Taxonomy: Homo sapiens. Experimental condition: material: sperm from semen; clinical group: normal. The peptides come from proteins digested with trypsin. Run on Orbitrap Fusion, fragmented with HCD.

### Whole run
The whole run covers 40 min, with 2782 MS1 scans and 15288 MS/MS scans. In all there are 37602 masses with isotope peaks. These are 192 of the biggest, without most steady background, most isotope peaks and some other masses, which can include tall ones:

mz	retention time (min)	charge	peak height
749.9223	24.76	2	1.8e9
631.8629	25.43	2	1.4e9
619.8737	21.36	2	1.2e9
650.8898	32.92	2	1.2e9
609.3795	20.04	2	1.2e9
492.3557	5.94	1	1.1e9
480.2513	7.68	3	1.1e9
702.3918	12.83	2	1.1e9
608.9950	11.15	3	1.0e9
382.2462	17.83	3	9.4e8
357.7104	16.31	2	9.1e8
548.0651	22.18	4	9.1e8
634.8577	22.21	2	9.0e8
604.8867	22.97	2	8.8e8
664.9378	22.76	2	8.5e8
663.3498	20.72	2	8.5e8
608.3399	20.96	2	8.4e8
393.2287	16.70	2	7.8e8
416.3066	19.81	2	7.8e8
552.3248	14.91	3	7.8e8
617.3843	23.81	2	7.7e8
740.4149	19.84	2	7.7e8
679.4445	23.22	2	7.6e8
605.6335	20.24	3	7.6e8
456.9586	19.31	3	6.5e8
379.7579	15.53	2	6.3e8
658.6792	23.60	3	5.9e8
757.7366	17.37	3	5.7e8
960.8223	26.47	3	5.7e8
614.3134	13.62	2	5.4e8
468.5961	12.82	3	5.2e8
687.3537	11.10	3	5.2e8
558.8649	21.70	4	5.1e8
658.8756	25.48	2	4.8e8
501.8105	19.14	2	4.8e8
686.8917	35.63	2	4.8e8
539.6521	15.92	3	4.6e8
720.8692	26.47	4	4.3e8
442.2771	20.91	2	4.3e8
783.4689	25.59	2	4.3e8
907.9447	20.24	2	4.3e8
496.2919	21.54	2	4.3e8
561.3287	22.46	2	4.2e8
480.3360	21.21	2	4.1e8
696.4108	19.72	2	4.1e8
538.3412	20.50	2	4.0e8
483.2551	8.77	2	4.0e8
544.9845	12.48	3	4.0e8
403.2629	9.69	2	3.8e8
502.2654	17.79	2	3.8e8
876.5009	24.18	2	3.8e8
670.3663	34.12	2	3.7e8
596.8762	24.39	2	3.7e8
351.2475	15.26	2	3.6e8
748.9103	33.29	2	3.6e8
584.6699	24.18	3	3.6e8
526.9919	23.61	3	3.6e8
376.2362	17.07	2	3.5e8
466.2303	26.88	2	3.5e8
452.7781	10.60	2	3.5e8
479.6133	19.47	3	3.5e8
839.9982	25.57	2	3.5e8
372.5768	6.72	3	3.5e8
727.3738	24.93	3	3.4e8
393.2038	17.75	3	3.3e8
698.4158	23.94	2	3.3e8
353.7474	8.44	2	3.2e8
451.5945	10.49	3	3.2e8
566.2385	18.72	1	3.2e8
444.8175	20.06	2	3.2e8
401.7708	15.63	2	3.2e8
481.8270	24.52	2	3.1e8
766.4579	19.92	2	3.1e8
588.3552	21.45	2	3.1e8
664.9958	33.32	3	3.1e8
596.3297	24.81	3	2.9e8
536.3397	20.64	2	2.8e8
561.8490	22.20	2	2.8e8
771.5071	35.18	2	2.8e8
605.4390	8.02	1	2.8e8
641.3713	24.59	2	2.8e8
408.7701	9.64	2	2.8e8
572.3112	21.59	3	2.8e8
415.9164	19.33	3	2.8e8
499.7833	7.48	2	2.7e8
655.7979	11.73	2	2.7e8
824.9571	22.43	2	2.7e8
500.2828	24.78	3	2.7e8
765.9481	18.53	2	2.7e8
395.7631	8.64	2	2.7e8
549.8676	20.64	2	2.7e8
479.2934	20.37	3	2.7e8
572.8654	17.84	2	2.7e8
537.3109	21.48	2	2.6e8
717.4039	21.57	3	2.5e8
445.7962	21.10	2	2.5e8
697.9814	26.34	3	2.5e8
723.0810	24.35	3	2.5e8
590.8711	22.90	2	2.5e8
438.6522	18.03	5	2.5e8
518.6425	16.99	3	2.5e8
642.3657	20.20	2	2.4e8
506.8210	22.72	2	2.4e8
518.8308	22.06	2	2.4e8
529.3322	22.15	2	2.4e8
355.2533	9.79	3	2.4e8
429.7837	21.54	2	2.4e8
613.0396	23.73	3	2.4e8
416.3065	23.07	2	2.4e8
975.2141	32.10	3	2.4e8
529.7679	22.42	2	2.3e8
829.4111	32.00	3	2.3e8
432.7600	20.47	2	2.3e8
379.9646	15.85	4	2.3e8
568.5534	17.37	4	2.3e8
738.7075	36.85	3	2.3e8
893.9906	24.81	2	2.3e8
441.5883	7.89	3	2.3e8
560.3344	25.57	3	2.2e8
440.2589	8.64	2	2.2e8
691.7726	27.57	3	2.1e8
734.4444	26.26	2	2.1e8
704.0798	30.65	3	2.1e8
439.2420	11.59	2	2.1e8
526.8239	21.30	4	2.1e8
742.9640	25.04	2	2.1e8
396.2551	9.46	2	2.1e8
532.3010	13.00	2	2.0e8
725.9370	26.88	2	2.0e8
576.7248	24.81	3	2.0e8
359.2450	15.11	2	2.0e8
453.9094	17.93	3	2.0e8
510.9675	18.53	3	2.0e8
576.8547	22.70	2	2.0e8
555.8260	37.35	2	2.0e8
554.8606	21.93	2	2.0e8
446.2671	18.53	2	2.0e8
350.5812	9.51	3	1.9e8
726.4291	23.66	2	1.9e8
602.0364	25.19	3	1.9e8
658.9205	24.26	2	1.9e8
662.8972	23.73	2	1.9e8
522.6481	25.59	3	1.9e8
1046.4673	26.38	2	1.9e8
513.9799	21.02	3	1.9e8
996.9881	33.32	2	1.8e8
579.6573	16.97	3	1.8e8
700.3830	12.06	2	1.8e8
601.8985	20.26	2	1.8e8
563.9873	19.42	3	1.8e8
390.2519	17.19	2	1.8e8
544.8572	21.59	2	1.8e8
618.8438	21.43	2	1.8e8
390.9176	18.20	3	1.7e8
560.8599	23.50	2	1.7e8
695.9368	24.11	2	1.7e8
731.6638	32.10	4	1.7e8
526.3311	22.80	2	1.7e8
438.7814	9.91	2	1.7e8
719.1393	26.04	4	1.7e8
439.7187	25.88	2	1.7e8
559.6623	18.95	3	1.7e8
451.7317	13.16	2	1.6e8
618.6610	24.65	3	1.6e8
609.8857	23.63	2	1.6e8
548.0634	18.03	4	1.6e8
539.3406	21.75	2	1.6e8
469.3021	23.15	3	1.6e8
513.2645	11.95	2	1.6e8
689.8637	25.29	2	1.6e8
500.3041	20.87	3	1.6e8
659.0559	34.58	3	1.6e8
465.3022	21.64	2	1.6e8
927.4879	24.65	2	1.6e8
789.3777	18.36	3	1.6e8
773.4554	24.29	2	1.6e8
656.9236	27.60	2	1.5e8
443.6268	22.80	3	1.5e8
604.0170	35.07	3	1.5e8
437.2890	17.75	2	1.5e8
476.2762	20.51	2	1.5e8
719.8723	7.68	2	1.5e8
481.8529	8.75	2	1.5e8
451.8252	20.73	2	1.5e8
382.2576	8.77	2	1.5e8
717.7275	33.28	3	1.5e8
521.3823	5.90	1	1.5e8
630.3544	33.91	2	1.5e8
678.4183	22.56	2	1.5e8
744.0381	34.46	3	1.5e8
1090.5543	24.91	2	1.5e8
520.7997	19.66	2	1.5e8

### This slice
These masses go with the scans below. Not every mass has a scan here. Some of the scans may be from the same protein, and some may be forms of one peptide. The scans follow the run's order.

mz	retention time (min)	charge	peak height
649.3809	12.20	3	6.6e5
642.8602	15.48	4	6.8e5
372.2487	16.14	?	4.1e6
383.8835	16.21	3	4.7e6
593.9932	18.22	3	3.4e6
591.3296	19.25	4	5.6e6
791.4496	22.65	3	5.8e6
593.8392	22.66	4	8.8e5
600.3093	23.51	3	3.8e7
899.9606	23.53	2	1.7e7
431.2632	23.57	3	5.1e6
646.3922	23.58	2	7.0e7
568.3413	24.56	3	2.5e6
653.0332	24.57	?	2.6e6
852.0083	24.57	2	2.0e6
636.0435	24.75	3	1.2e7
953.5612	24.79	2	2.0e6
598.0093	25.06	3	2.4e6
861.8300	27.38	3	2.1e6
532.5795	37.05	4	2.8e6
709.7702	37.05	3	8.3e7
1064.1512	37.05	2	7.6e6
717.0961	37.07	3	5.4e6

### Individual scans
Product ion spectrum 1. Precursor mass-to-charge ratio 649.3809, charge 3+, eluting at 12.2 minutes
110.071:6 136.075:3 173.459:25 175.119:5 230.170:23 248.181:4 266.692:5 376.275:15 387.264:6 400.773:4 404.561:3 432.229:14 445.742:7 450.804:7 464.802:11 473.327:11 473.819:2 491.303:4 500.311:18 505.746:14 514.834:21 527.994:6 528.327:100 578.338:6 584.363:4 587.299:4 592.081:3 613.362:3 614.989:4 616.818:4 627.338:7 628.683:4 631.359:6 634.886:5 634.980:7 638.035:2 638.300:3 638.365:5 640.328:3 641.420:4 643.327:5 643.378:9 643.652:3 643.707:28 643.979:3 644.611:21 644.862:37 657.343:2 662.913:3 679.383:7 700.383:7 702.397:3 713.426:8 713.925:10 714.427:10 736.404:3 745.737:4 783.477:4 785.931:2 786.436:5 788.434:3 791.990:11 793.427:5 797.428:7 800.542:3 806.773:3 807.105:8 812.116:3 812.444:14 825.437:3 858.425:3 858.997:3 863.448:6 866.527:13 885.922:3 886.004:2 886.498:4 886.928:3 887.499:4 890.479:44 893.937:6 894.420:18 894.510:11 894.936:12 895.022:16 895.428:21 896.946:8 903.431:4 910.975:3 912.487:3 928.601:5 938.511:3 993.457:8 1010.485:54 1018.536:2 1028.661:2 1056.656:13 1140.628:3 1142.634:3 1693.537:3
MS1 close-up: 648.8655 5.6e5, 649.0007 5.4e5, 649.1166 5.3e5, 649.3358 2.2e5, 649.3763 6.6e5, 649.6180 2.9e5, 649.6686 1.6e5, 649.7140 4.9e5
Potential peptides:
1. [TMT6plex]-K[TMT6plex]VNQQPNTSDK[TMT6plex] (confidence 0.99)
Source protein: Ubiquitin carboxyl-terminal hydrolase 14 (USP14, P54578)
Peak assignments: 230.170 [tag ion]; 376.275 [y1]; 400.773 [b3 2+]; 445.742 [y6 2+]; 464.802 [b4 2+]; 491.303 [y2]; 578.338 [y3]; 643.378 [p-H2O 3+]; 643.707 [p-NH3 3+]; 679.383 [y4]; 785.931 [b10 2+]; 793.427 [y5]; 800.542 [b3]; 890.479 [y6]; 928.601 [b4]; 1018.536 [y7]; 1028.661 [a5]; 1056.656 [b5]

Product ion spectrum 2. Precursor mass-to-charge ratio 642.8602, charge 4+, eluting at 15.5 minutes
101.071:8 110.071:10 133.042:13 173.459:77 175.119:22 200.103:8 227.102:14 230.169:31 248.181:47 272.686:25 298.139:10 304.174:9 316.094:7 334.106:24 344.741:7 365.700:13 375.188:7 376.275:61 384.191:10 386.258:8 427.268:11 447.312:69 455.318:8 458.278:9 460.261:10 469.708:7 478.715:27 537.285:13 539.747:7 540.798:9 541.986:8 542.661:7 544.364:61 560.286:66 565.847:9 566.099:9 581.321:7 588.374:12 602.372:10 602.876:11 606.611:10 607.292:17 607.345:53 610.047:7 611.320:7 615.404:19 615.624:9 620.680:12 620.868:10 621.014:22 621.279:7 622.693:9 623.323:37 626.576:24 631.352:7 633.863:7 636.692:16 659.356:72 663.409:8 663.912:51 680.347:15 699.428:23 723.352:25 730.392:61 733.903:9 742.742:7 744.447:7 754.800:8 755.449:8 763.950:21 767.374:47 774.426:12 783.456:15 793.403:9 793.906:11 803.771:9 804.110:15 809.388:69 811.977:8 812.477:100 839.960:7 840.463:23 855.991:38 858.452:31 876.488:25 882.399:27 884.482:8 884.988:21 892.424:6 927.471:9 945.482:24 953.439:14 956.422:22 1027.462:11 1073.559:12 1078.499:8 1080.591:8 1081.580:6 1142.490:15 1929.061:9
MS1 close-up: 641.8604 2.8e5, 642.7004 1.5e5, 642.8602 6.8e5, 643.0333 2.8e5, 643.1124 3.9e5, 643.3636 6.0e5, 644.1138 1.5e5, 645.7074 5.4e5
Potential peptides:
1. [TMT6plex]-NTDVAQSPEAPK[TMT6plex]QEAPAK[TMT6plex] (confidence 0.99)
Source protein: Ribosome-binding protein 1 (RRBP1, Q9P2E9)
Peak assignments: 101.071 [Q immonium]; 230.169 [tag ion]; 272.686 [y3 2+]; 298.139 [PEA internal]; 376.275 [y1]; 447.312 [y2]; 541.986 [y11 3+]; 544.364 [y3]; 560.286 [b3]; 615.404 [y4]; 659.356 [b4]; 663.912 [y8 2+]; 699.428 [y9 2+]; 730.392 [b5]; 744.447 [y5]; 763.950 [y10 2+]; 783.456 [PK[TMT6plex]QEA internal]; 812.477 [y11 2+]; 839.960 [b12-H2O 2+]; 855.991 [y12 2+]; 858.452 [b6]; 927.471 [b7-H2O]; 945.482 [b7]

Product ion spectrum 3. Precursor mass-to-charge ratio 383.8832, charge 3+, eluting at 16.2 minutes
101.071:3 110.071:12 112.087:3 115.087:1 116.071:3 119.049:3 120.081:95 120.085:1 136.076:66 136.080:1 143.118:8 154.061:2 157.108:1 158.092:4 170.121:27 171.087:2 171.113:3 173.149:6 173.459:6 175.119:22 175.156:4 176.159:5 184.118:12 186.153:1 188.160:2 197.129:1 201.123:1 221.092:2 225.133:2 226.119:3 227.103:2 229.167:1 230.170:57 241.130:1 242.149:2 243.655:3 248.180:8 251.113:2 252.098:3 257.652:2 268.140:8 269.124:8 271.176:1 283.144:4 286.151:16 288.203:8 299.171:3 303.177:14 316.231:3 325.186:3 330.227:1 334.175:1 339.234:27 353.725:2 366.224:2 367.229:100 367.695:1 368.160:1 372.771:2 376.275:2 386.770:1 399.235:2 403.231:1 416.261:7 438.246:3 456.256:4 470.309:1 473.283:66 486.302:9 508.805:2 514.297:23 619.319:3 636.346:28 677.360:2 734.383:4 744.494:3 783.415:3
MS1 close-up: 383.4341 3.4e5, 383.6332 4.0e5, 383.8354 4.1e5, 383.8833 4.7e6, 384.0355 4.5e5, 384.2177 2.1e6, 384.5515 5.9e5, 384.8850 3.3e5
Potential peptides:
1. [TMT6plex]-HFYGIQR (confidence 0.99)
Source protein: Mitochondrial inner membrane protease subunit 1 (IMMP1L, Q96LU5)
Peak assignments: 101.071 [Q immonium]; 110.071 [H immonium]; 112.087 [R-NH3 immonium]; 120.081 [F immonium]; 136.076 [Y immonium]; 143.118 [GI-CO internal]; 157.108 [y1-H2O]; 158.092 [y1-NH3]; 171.113 [GI internal]; 175.119 [y1]; 184.118 [b1 2+]; 221.092 [YG internal]; 230.170 [tag ion]; 242.149 [IQ internal]; 257.652 [b2 2+]; 286.151 [y2-NH3]; 299.171 [GIQ internal]; 303.177 [y2]; 334.175 [YGI internal]; 339.234 [a1]; 367.229 [b1]; 367.695 [b4 2+]; 368.160 [FYG internal]; 399.235 [y3-NH3]; 416.261 [y3]; 456.256 [y4-NH3]; 473.283 [y4]; 486.302 [a2]; 514.297 [b2]; 619.319 [y5-NH3]; 636.346 [y5]; 677.360 [b3]; 734.383 [b4]; 783.415 [y6]

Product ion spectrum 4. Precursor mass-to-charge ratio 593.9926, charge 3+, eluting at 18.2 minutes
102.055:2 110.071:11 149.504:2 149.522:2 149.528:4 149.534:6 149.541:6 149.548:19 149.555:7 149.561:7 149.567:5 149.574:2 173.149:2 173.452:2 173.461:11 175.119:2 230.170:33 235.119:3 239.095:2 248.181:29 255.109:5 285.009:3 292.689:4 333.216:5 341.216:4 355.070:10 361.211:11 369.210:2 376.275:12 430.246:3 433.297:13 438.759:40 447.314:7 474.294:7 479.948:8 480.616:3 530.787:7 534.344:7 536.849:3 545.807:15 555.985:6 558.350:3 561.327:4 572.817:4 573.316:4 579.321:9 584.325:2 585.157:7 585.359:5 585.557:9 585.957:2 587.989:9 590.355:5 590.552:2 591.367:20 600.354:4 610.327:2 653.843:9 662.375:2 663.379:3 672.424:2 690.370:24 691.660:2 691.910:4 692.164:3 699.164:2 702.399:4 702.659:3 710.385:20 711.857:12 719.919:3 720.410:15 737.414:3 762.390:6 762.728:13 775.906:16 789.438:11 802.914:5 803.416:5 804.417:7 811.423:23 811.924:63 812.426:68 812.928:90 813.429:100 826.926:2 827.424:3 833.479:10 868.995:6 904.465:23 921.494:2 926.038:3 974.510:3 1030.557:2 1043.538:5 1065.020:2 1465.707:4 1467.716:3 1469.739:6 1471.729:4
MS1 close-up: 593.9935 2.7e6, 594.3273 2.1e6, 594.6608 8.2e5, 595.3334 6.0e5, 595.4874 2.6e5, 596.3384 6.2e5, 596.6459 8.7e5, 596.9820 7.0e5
Potential peptides:
1. [TMT6plex]-MISEVDREGTGK[TMT6plex] (confidence 0.99)
Source protein: Centrin-1 (CETN1, Q12798)
Peak assignments: 102.055 [E immonium]; 230.170 [tag ion]; 333.216 [a1]; 361.211 [b1]; 376.275 [y1]; 430.246 [y6-NH3 2+]; 433.297 [y2]; 438.759 [y6 2+]; 474.294 [b2]; 530.787 [b7 2+]; 534.344 [y3]; 545.807 [y8 2+]; 561.327 [b3]; 587.989 [p-H2O 3+]; 591.367 [y4]; 610.327 [y9 2+]; 653.843 [y10 2+]; 662.375 [a4]; 690.370 [b4]; 702.399 [y5-H2O]; 710.385 [y11 2+]; 720.410 [y5]; 789.438 [b5]; 904.465 [b6]; 974.510 [y7-NH3]; 1043.538 [b7-NH3]

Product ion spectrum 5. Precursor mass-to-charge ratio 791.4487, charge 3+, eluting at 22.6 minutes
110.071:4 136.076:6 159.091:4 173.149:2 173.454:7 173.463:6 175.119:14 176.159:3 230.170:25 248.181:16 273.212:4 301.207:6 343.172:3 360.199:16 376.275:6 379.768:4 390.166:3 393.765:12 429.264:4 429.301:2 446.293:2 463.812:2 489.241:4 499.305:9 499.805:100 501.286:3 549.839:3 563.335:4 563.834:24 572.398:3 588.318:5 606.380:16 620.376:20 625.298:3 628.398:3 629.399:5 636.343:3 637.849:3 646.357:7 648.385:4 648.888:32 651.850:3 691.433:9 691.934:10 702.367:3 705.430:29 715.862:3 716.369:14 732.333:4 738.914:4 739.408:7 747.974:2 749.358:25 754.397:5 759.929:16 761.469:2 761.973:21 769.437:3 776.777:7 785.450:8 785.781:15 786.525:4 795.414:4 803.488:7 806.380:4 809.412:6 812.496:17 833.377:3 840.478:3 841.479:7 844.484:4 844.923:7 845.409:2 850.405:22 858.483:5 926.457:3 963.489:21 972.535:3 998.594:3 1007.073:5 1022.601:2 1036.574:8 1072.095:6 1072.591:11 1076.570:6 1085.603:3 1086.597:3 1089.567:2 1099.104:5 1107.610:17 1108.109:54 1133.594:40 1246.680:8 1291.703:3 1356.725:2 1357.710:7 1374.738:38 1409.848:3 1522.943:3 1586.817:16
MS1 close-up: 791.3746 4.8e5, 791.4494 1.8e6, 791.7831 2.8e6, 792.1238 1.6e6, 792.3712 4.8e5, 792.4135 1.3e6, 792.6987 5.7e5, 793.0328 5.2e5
Potential peptides:
1. [TMT6plex]-AGAK[TMT6plex]PDQIGIITPYEGQR (confidence 0.99)
Source protein: Regulator of nonsense transcripts 1 (UPF1, Q92900)
Peak assignments: 136.076 [Y immonium]; 175.119 [y1]; 230.170 [tag ion]; 273.212 [a1]; 301.207 [b1]; 343.172 [y3-NH3]; 360.199 [y3]; 390.166 [PYE internal]; 393.765 [b4 2+]; 429.264 [b3]; 429.301 [AK[TMT6plex] internal]; 489.241 [y4]; 499.805 [b6 2+]; 563.834 [b7 2+]; 620.376 [b8 2+]; 648.888 [b9 2+]; 705.430 [b10 2+]; 732.333 [y6-NH3]; 749.358 [y6]; 761.973 [b11 2+]; 785.450 [p-H2O 3+]; 785.781 [p-NH3 3+]; 786.525 [b4]; 803.488 [b12-H2O 2+]; 812.496 [b12 2+]; 833.377 [y7-NH3]; 850.405 [y7]; 963.489 [y8]; 972.535 [y15 2+]; 998.594 [b6]; 1007.073 [b15 2+]; 1036.574 [y17 2+]; 1076.570 [y9]; 1133.594 [y10]; 1246.680 [y11]; 1356.725 [y12-H2O]; 1357.710 [y12-NH3]; 1374.738 [y12]; 1409.848 [b10]; 1522.943 [b11]; 1586.817 [y14]

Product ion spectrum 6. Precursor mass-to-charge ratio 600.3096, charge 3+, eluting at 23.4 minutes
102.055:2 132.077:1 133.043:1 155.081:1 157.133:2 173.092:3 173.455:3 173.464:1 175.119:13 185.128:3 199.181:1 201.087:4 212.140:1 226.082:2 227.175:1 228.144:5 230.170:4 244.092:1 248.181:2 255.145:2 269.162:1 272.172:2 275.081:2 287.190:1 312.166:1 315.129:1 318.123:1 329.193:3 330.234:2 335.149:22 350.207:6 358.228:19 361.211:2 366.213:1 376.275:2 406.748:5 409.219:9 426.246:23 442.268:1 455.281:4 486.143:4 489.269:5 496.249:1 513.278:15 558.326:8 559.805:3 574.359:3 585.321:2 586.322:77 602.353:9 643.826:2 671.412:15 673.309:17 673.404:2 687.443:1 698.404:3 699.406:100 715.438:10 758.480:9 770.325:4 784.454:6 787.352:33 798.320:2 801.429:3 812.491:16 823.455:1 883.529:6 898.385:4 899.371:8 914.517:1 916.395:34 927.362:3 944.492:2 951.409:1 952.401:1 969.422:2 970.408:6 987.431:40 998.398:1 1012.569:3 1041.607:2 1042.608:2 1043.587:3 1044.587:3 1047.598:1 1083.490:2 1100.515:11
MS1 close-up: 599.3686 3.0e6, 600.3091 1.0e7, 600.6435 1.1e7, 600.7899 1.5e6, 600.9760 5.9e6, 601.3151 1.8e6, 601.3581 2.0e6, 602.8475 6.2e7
Potential peptides:
1. [TMT6plex]-GAPMLLAENC[Carbamidomethyl]SPGPR (confidence 0.99)
Source protein: Ciliary microtubule associated protein 1A (CIMAP1A, Q96PU9)
Peak assignments: 102.055 [E immonium]; 133.043 [C(cam) immonium]; 155.081 [PG internal]; 157.133 [LA-CO internal]; 173.092 [AE-CO internal]; 175.119 [y1]; 185.128 [LA internal]; 199.181 [LL-CO internal]; 201.087 [AE internal]; 226.082 [EN-H2O internal]; 227.175 [LL internal]; 230.170 [tag ion]; 244.092 [EN internal]; 255.145 [y2-NH3]; 272.172 [y2]; 275.081 [NC[Carbamidomethyl] internal]; 287.190 [b1]; 312.166 [y3-NH3]; 315.129 [AEN internal]; 329.193 [y3]; 330.234 [a2]; 358.228 [b2]; 409.219 [y4-NH3]; 426.246 [y4]; 455.281 [b3]; 496.249 [y5-NH3]; 513.278 [y5]; 558.326 [a4]; 586.322 [b4]; 671.412 [a5]; 673.309 [y6]; 699.406 [b5]; 770.325 [y7-NH3]; 787.352 [y7]; 812.491 [b6]; 883.529 [b7]; 898.385 [y8-H2O]; 899.371 [y8-NH3]; 916.395 [y8]; 969.422 [y9-H2O]; 970.408 [y9-NH3]; 987.431 [y9]; 1012.569 [b8]; 1083.490 [y10-NH3]; 1100.515 [y10]

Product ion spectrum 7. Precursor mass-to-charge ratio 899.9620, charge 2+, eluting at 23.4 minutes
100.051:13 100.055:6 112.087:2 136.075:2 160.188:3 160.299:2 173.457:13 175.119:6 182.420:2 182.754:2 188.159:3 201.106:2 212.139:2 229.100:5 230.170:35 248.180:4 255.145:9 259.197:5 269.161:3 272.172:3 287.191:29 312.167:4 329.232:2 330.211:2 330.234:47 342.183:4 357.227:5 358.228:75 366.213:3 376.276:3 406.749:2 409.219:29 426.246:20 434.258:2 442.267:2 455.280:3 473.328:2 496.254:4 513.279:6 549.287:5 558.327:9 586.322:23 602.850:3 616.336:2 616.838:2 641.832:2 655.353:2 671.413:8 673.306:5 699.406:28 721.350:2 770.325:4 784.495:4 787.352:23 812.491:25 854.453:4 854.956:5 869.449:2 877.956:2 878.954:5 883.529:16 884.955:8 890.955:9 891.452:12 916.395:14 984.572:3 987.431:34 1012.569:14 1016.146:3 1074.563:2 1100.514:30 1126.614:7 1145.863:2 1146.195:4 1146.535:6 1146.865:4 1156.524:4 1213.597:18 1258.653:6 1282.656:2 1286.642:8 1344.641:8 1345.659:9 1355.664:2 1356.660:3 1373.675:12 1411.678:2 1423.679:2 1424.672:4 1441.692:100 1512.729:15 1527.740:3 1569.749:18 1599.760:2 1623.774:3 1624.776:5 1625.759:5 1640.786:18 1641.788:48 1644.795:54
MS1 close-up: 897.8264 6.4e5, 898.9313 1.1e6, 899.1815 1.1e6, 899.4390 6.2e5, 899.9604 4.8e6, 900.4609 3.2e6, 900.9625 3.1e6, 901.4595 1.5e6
Same neutral mass as scan 6, in a different charge state and at about the same time. The peaks in common include that scan's y2, y4, y5, y6, y7, y8, y9 and y10.
Potential peptides:
1. [TMT6plex]-GAPMLLAENC[Carbamidomethyl]SPGPR (confidence 0.99)
Source protein: Ciliary microtubule associated protein 1A (CIMAP1A, Q96PU9)
Peak assignments: 112.087 [R-NH3 immonium]; 175.119 [y1]; 201.106 [PM-CO internal]; 229.100 [PM internal]; 230.170 [tag ion]; 255.145 [y2-NH3]; 259.197 [a1]; 272.172 [y2]; 287.191 [b1]; 312.167 [y3-NH3]; 330.234 [a2]; 342.183 [PML internal]; 358.228 [b2]; 409.219 [y4-NH3]; 426.246 [y4]; 455.280 [b3]; 496.254 [y5-NH3]; 513.279 [y5]; 558.327 [a4]; 586.322 [b4]; 671.413 [a5]; 673.306 [y6]; 699.406 [b5]; 721.350 [y13 2+]; 770.325 [y7-NH3]; 784.495 [a6]; 787.352 [y7]; 812.491 [b6]; 883.529 [b7]; 890.955 [p-H2O 2+]; 891.452 [p-NH3 2+]; 916.395 [y8]; 984.572 [a8]; 987.431 [y9]; 1012.569 [b8]; 1100.514 [y10]; 1126.614 [b9]; 1213.597 [y11]; 1258.653 [a10]; 1286.642 [b10]; 1344.641 [y12]; 1355.664 [b11-H2O]; 1356.660 [b11-NH3]; 1373.675 [b11]; 1423.679 [y13-H2O]; 1424.672 [y13-NH3]; 1441.692 [y13]; 1512.729 [y14]; 1527.740 [b13]

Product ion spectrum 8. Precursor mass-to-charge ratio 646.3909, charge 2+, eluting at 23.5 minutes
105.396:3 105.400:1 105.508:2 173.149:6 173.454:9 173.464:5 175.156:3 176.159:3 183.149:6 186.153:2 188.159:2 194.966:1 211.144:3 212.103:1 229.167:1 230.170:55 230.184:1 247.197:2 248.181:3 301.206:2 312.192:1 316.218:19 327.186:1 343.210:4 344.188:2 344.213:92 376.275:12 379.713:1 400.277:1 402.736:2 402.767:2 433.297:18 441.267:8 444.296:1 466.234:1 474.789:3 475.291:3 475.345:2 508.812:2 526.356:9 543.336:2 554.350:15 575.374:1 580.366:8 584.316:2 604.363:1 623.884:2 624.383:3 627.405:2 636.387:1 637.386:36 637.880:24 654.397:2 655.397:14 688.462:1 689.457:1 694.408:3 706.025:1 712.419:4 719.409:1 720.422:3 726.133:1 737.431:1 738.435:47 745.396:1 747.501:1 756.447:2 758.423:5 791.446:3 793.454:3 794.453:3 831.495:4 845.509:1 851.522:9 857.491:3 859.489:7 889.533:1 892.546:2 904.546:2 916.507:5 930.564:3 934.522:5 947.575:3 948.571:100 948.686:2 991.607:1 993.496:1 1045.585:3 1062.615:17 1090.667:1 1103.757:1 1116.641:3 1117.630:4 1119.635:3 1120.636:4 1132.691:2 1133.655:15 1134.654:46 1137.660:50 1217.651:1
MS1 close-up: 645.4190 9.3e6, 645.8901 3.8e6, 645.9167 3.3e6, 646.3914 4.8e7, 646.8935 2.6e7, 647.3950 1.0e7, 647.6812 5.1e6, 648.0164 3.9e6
Potential peptides:
1. [TMT6plex]-NPITGFGK[TMT6plex] (confidence 0.99)
Source protein: Isoform 1 of Four and a half LIM domains protein 1 (FHL1, Q13642-1) (or a close relative)
Peak assignments: 183.149 [PI-CO internal]; 211.144 [PI internal]; 230.170 [tag ion]; 312.192 [PIT internal]; 316.218 [a1]; 344.213 [b1]; 376.275 [y1]; 433.297 [y2]; 441.267 [b2]; 474.789 [y7 2+]; 475.291 [y7 2+ iso1]; 526.356 [a3]; 554.350 [b3]; 580.366 [y3]; 627.405 [a4]; 637.386 [y4]; 637.880 [p-NH3 2+]; 655.397 [b4]; 694.408 [b5-H2O]; 712.419 [b5]; 720.422 [y5-H2O]; 738.435 [y5]; 831.495 [a6]; 851.522 [y6]; 859.489 [b6]; 916.507 [b7]; 930.564 [y7-H2O]; 948.571 [y7]

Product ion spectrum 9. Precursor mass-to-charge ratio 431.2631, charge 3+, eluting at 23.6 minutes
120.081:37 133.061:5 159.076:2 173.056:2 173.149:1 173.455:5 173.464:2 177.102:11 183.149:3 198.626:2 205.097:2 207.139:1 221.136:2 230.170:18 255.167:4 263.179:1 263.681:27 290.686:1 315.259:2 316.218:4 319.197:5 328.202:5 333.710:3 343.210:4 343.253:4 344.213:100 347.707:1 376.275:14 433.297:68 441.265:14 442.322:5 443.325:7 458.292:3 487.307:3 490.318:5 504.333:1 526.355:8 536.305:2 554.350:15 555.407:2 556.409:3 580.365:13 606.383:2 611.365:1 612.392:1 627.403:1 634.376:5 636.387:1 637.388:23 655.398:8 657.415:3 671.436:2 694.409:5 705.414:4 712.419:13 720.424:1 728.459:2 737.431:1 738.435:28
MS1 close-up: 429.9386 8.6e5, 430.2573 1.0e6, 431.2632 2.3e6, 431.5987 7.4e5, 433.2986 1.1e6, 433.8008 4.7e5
The same neutral mass as scan 8, in a different charge state and at about the same time. Recurring here: that scan's b3, b4, b5, y1, y2, y3, y4 and y5.
Potential peptides:
1. [TMT6plex]-NPITGFGK[TMT6plex] (confidence 0.99)
Source protein: Isoform 1 of Four and a half LIM domains protein 1 (FHL1, Q13642-1) (or a close relative)
Peak assignments: 120.081 [F immonium]; 159.076 [TG internal]; 177.102 [GF-CO internal]; 205.097 [GF internal]; 230.170 [tag ion]; 290.686 [y3 2+]; 316.218 [a1]; 319.197 [y4 2+]; 344.213 [b1]; 376.275 [y1]; 433.297 [y2]; 441.265 [b2]; 526.355 [a3]; 554.350 [b3]; 580.365 [y3]; 627.403 [a4]; 637.388 [y4]; 655.398 [b4]; 694.409 [b5-H2O]; 712.419 [b5]; 720.424 [y5-H2O]; 738.435 [y5]

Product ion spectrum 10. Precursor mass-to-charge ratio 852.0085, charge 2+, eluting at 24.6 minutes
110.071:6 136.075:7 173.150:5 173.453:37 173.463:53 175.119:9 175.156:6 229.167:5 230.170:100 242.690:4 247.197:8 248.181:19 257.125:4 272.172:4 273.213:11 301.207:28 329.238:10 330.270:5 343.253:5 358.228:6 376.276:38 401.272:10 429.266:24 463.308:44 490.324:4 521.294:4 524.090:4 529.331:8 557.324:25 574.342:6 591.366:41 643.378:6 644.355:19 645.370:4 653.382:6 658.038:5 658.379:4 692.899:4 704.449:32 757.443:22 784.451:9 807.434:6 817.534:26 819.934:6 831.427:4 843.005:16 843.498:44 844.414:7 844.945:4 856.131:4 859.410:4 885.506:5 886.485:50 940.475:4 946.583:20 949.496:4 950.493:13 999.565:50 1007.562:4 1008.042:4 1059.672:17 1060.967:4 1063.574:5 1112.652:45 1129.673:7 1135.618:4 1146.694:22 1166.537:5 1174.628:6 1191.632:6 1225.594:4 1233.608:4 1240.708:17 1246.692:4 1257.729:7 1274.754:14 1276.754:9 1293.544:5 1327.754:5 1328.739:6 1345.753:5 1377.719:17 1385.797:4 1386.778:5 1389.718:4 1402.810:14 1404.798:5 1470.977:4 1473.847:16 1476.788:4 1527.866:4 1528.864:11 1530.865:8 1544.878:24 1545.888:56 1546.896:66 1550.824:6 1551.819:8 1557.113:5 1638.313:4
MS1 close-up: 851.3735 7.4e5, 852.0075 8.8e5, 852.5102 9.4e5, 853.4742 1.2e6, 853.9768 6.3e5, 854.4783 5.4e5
Potential peptides:
1. [TMT6plex]-AQQSLELIQSK[TMT6plex] (confidence 0.99)
Source protein: Kinectin (KTN1, Q86UP2)
Peak assignments: 230.170 [tag ion]; 257.125 [QQ internal]; 273.213 [a1]; 301.207 [b1]; 376.276 [y1]; 401.272 [a2]; 429.266 [b2]; 463.308 [y2]; 529.331 [a3]; 557.324 [b3]; 574.342 [y3-NH3]; 591.366 [y3]; 644.355 [b4]; 692.899 [y10-H2O 2+]; 704.449 [y4]; 757.443 [b5]; 817.534 [y5]; 843.005 [p-H2O 2+]; 843.498 [p-NH3 2+]; 886.485 [b6]; 946.583 [y6]; 999.565 [b7]; 1112.652 [b8]; 1129.673 [y8-NH3]; 1146.694 [y8]; 1240.708 [b9]; 1257.729 [y9-NH3]; 1274.754 [y9]; 1327.754 [b10]; 1402.810 [y10]

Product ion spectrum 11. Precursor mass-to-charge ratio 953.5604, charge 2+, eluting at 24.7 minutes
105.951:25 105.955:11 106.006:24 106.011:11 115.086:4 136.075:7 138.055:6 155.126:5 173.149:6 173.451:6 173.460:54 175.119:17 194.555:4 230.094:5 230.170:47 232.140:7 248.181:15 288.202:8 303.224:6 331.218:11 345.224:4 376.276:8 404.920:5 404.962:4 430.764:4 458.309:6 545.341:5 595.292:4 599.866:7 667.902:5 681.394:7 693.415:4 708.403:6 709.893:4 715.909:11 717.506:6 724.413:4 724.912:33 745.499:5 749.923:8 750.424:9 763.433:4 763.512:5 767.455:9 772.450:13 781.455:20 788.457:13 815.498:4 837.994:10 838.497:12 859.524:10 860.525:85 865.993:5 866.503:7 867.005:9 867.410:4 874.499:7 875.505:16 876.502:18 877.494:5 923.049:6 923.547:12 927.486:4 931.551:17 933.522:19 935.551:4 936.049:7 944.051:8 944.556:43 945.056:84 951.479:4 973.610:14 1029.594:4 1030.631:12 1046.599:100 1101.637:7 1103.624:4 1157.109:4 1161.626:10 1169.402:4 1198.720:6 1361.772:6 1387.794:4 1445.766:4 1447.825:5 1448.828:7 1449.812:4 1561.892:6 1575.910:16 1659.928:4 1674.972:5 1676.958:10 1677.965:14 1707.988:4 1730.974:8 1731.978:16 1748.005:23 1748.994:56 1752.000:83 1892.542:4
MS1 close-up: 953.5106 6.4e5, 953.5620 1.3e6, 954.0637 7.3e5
Potential peptides:
1. [TMT6plex]-TGK[TMT6plex]DLGPAYSILGR (confidence 0.99)
Source protein: Ciliary microtubule associated protein 1A (CIMAP1A, Q96PU9)
Peak assignments: 136.075 [Y immonium]; 175.119 [y1]; 230.170 [tag ion]; 232.140 [y2]; 303.224 [a1]; 331.218 [b1]; 345.224 [y3]; 458.309 [y4]; 545.341 [y5]; 599.866 [b8 2+]; 681.394 [b9 2+]; 708.403 [y6]; 715.909 [b10-H2O 2+]; 717.506 [a3]; 724.912 [b10 2+]; 745.499 [b3]; 772.450 [b11-H2O 2+]; 781.455 [b11 2+]; 788.457 [y13 2+]; 837.994 [b12 2+]; 838.497 [b12 2+ iso1]; 860.525 [b4]; 866.503 [b13 2+]; 867.005 [b13 2+ iso1]; 876.502 [y8]; 933.522 [y9]; 944.556 [p-H2O 2+]; 945.056 [p-NH3 2+]; 973.610 [b5]; 1030.631 [b6]; 1046.599 [y10]; 1161.626 [y11]; 1198.720 [b8]; 1361.772 [b9]; 1448.828 [b10]; 1561.892 [b11]; 1575.910 [y13]; 1674.972 [b12]

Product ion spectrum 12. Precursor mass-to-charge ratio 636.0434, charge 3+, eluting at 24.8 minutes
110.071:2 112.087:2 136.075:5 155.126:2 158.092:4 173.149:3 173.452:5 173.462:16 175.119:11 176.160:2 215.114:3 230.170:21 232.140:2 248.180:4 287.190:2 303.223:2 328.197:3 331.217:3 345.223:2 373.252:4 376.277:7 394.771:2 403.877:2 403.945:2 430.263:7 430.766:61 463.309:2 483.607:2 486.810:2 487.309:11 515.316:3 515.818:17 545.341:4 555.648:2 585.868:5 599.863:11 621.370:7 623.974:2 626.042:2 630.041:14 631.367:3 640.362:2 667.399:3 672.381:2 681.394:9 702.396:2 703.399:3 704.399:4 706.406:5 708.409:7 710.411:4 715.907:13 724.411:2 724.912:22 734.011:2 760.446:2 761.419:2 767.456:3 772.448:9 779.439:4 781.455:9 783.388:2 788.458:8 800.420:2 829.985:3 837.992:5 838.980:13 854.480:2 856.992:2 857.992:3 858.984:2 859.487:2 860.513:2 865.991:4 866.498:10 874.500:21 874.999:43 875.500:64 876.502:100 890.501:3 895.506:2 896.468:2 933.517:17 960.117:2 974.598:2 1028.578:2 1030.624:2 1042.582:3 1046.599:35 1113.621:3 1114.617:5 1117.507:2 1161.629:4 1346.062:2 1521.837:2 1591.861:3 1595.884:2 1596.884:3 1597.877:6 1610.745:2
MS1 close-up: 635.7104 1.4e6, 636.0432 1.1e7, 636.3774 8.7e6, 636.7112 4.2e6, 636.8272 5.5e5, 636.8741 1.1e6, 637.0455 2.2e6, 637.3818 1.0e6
The same neutral mass as scan 11, in a different charge state and at about the same time. The peaks in common include scan 11's y3, y5, y6, y8, y9, y10, y11 and y13 2+.
Potential peptides:
1. [TMT6plex]-TGK[TMT6plex]DLGPAYSILGR (confidence 0.99)
Source protein: Ciliary microtubule associated protein 1A (CIMAP1A, Q96PU9)
Peak assignments: 112.087 [R-NH3 immonium]; 136.075 [Y immonium]; 158.092 [y1-NH3]; 175.119 [y1]; 215.114 [y2-NH3]; 230.170 [tag ion]; 232.140 [y2]; 303.223 [a1]; 328.197 [y3-NH3]; 331.217 [b1]; 345.223 [y3]; 373.252 [b3 2+]; 430.766 [b4 2+]; 487.309 [b5 2+]; 515.818 [b6 2+]; 545.341 [y5]; 599.863 [b8 2+]; 630.041 [p-H2O 3+]; 672.381 [b9-H2O 2+]; 681.394 [b9 2+]; 708.409 [y6]; 715.907 [b10-H2O 2+]; 724.912 [b10 2+]; 761.419 [y7-H2O]; 772.448 [b11-H2O 2+]; 779.439 [y7]; 781.455 [b11 2+]; 788.458 [y13 2+]; 837.992 [b12 2+]; 857.992 [b13-NH3 2+]; 860.513 [b4]; 866.498 [b13 2+]; 876.502 [y8]; 933.517 [y9]; 1028.578 [y10-H2O]; 1030.624 [b6]; 1046.599 [y10]; 1161.629 [y11]

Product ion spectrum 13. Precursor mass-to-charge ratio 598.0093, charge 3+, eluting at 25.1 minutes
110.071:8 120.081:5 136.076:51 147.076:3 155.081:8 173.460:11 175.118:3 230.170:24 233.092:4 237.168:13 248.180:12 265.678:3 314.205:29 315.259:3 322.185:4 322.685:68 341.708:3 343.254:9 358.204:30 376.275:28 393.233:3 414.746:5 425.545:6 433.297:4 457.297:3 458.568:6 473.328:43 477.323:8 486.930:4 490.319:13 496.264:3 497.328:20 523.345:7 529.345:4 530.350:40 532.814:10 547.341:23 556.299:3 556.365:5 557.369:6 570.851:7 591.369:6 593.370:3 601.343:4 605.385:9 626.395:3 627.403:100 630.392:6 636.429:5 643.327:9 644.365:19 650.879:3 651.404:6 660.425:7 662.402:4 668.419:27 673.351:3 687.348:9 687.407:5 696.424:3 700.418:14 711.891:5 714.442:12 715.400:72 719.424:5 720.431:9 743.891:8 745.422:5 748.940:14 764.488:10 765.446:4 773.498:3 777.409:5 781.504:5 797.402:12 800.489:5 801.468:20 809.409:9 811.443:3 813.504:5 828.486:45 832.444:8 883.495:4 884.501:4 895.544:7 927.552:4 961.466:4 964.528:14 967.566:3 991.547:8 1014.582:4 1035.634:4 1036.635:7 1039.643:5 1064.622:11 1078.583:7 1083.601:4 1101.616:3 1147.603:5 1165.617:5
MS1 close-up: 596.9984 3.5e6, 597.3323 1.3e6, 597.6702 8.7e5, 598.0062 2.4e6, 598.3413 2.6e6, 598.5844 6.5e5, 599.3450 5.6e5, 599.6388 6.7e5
Potential peptides:
1. [TMT6plex]-GPIM[Oxidation]ALYSSPGPK[TMT6plex] (confidence 0.99)
Source protein: Ciliary microtubule associated protein 1A (CIMAP1A, Q96PU9)
Peak assignments: 136.076 [Y immonium]; 155.081 [PG internal]; 230.170 [tag ion]; 237.168 [y2 2+]; 265.678 [y3 2+]; 314.205 [y4 2+]; 376.275 [y1]; 473.328 [y2]; 497.328 [b3]; 530.350 [y3]; 627.403 [y4]; 644.365 [b4]; 651.404 [b5-CH4SO]; 687.407 [a5]; 696.424 [y5-H2O]; 715.400 [b5]; 764.488 [b6-CH4SO]; 800.489 [a6]; 801.468 [y6]; 828.486 [b6]; 927.552 [b7-CH4SO]; 964.528 [y7]; 991.547 [b7]; 1014.582 [b8-CH4SO]; 1078.583 [b8]; 1101.616 [b9-CH4SO]; 1147.603 [b9-H2O]; 1165.617 [b9]
Probably co-isolated: [TMT6plex]-LPLDINPVVHPHGHIFK[TMT6plex], charge 4, m/z 598.61; its peaks: 523.345 [y2]; 636.429 [y3]; 668.419 [b4]; 781.504 [b5]; 895.544 [b6]; 967.566 [y6]; 1064.622 [y7]

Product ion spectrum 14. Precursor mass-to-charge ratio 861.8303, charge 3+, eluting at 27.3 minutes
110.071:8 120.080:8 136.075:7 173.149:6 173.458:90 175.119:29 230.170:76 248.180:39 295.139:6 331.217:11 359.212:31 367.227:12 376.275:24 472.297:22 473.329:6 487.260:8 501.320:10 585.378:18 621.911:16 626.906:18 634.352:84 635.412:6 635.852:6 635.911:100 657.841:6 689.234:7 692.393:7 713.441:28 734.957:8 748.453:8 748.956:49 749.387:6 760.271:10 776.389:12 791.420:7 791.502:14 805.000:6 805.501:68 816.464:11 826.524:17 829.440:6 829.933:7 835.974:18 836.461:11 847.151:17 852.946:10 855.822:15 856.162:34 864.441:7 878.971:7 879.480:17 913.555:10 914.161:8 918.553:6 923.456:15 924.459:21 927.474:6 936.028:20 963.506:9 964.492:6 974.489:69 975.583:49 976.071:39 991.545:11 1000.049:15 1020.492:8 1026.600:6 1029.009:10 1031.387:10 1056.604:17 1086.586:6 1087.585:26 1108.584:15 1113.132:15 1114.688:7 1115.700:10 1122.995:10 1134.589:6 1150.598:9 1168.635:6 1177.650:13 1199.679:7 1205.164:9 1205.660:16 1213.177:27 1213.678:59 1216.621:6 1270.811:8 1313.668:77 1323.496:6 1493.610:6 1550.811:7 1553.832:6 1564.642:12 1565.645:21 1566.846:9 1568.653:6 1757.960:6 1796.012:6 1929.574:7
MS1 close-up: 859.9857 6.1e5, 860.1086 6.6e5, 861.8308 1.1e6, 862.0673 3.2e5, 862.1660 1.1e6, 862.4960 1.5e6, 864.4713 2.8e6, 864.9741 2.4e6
Potential peptides:
1. [TMT6plex]-ELLQLSK[TMT6plex]PELPQDGTSTLR (confidence 0.99)
Source protein: Proenkephalin-A (PENK, P01210)
Peak assignments: 175.119 [y1]; 230.170 [tag ion]; 331.217 [a1]; 359.212 [b1]; 472.297 [b2]; 585.378 [b3]; 626.906 [b7-H2O 2+]; 634.352 [y6]; 635.911 [b7 2+]; 713.441 [b4]; 748.956 [b9 2+]; 749.387 [y7]; 805.501 [b10 2+]; 826.524 [b5]; 835.974 [y13 2+]; 855.822 [p-H2O 3+]; 856.162 [p-NH3 3+]; 879.480 [y14 2+]; 913.555 [b6]; 936.028 [y15 2+]; 974.489 [y9]; 975.583 [b13 2+]; 991.545 [y16-NH3 2+]; 1000.049 [y16 2+]; 1056.604 [y17 2+]; 1087.585 [y10]; 1113.132 [y18 2+]; 1216.621 [y11]; 1270.811 [b7]; 1313.668 [y12]; 1757.960 [y14]

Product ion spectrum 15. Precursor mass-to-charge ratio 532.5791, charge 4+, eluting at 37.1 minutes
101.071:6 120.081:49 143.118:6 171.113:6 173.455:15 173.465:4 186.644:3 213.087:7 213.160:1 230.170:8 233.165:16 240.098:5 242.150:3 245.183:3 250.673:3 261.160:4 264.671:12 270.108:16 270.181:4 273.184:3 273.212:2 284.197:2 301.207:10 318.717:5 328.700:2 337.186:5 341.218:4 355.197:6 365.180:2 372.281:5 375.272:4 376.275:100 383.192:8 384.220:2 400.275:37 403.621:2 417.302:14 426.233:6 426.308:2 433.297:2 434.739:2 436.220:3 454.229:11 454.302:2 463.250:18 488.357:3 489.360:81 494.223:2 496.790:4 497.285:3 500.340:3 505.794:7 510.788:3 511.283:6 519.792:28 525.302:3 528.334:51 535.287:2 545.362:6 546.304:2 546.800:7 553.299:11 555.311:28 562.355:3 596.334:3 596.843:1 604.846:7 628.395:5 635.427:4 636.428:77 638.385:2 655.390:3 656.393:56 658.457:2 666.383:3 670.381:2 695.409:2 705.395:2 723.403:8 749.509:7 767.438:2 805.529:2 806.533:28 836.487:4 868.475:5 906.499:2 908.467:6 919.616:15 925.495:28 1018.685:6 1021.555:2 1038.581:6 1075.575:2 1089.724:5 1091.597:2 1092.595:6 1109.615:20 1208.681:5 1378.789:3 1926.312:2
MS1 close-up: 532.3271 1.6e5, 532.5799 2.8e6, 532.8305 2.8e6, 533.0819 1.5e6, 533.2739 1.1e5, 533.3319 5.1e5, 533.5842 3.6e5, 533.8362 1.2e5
Potential peptides:
1. [TMT6plex]-AVQQPDGLAVLGIFLK[TMT6plex] (confidence 0.99)
Source protein: Carbonic anhydrase 2 (CA2, P00918)
Peak assignments: 101.071 [Q immonium]; 120.081 [F immonium]; 143.118 [GL-CO internal]; 171.113 [GL internal]; 213.087 [PD internal]; 213.160 [VL internal]; 230.170 [tag ion]; 233.165 [IF-CO internal]; 242.150 [GLA internal]; 245.183 [y2 2+]; 261.160 [IF internal]; 270.108 [PDG internal]; 270.181 [VLG internal]; 273.212 [a1]; 284.197 [LAV internal]; 301.207 [b1]; 318.717 [y3 2+]; 341.218 [GLAV internal]; 372.281 [a2]; 376.275 [y1]; 383.192 [PDGL internal]; 400.275 [b2]; 454.229 [PDGLA internal]; 489.360 [y2]; 500.340 [a3]; 528.334 [b3]; 545.362 [y8 2+]; 553.299 [PDGLAV internal]; 628.395 [a4]; 636.428 [y3]; 638.385 [b4-H2O]; 656.393 [b4]; 749.509 [y4]; 806.533 [y5]; 868.475 [b6]; 908.467 [b7-NH3]; 919.616 [y6]; 925.495 [b7]; 1018.685 [y7]; 1021.555 [b8-NH3]; 1038.581 [b8]; 1089.724 [y8]; 1091.597 [b9-H2O]; 1092.595 [b9-NH3]; 1109.615 [b9]; 1208.681 [b10]; 1378.789 [b12]

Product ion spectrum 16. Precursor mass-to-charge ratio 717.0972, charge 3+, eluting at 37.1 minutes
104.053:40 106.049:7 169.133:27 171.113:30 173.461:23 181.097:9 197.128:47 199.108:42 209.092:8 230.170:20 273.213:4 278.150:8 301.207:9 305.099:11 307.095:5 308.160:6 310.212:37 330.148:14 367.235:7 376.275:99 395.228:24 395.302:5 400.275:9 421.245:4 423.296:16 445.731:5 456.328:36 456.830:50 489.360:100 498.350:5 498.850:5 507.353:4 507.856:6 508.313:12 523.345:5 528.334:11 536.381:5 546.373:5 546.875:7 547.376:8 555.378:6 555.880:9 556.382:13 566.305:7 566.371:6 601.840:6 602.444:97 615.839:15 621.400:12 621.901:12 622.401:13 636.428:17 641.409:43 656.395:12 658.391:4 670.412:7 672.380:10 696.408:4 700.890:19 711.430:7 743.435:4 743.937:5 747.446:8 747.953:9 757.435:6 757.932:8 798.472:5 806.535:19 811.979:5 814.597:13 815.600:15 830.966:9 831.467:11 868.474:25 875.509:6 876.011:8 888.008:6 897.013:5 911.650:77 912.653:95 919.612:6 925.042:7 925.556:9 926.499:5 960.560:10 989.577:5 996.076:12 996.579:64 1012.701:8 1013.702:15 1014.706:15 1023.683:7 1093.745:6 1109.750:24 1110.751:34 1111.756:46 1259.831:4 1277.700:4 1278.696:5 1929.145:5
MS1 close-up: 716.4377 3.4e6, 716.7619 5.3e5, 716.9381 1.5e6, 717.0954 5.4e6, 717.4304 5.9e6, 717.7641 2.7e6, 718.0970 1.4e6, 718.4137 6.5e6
Relative to scan 15, this peptide measures about 21.98 Da heavier. Shared peaks include scan 15's b2, b3, b4, y1, y2, y3, y5 and y6.
Potential peptides:
1. [TMT6plex]-AVQQPDGLAVLGIFLK[TMT6plex] with a sodium ion in place of a proton (+21.982 Da) (unlocalised) (confidence 0.90)
Source protein: Carbonic anhydrase 2 (CA2, P00918)
Peak assignments: 230.170 [tag ion]; 273.213 [a1]; 301.207 [b1]; 376.275 [y1]; 400.275 [b2]; 489.360 [y2]; 528.334 [b3]; 621.901 [y10-NH3 2+]; 622.401 [y10-NH3 2+ iso1]; 636.428 [y3]; 656.395 [b4]; 747.446 [y12 2+]; 747.953 [y12 2+ iso1]; 806.535 [y5]; 875.509 [y14 2+]; 876.011 [y14 2+ iso1]; 919.612 [y6]; 925.042 [y15 2+]; 1259.831 [y10]

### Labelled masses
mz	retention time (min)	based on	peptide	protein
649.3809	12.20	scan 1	[TMT6plex]-K[TMT6plex]VNQQPNTSDK[TMT6plex]	USP14
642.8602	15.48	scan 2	[TMT6plex]-NTDVAQSPEAPK[TMT6plex]QEAPAK[TMT6plex]	RRBP1
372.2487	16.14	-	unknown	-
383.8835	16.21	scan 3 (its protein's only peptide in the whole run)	[TMT6plex]-HFYGIQR	IMMP1L (rests on one peptide)
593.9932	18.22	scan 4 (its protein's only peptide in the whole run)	[TMT6plex]-MISEVDREGTGK[TMT6plex]	CETN1 (rests on one peptide)
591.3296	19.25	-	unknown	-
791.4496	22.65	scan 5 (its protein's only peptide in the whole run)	[TMT6plex]-AGAK[TMT6plex]PDQIGIITPYEGQR	UPF1 (rests on one peptide)
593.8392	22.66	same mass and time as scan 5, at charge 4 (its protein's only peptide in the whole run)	[TMT6plex]-AGAK[TMT6plex]PDQIGIITPYEGQR	UPF1 (rests on one peptide)
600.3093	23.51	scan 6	[TMT6plex]-GAPMLLAENC[Carbamidomethyl]SPGPR	CIMAP1A
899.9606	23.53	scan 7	[TMT6plex]-GAPMLLAENC[Carbamidomethyl]SPGPR	CIMAP1A
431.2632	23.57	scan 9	[TMT6plex]-NPITGFGK[TMT6plex]	FHL1 (or a close relative)
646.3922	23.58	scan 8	[TMT6plex]-NPITGFGK[TMT6plex]	FHL1 (or a close relative)
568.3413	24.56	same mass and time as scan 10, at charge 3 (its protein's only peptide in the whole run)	[TMT6plex]-AQQSLELIQSK[TMT6plex]	KTN1 (rests on one peptide)
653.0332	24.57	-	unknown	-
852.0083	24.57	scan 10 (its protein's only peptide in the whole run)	[TMT6plex]-AQQSLELIQSK[TMT6plex]	KTN1 (rests on one peptide)
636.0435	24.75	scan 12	[TMT6plex]-TGK[TMT6plex]DLGPAYSILGR	CIMAP1A
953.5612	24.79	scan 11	[TMT6plex]-TGK[TMT6plex]DLGPAYSILGR	CIMAP1A
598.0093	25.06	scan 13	[TMT6plex]-GPIM[Oxidation]ALYSSPGPK[TMT6plex]	CIMAP1A
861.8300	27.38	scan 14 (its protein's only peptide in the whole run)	[TMT6plex]-ELLQLSK[TMT6plex]PELPQDGTSTLR	PENK (rests on one peptide)
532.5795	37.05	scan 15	[TMT6plex]-AVQQPDGLAVLGIFLK[TMT6plex]	CA2
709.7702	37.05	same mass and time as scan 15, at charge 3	[TMT6plex]-AVQQPDGLAVLGIFLK[TMT6plex]	CA2
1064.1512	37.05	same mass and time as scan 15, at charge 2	[TMT6plex]-AVQQPDGLAVLGIFLK[TMT6plex]	CA2
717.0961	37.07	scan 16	[TMT6plex]-AVQQPDGLAVLGIFLK[TMT6plex] + a sodium ion in place of a proton (+21.982 Da) (site open)	CA2

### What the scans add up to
- Scans 6, 7, 11, 12 and 13: 3 peptides of Ciliary microtubule associated protein 1A (CIMAP1A, Q96PU9). These scans cover residues 17-29, 55-69 and 79-92 of its 254 residues.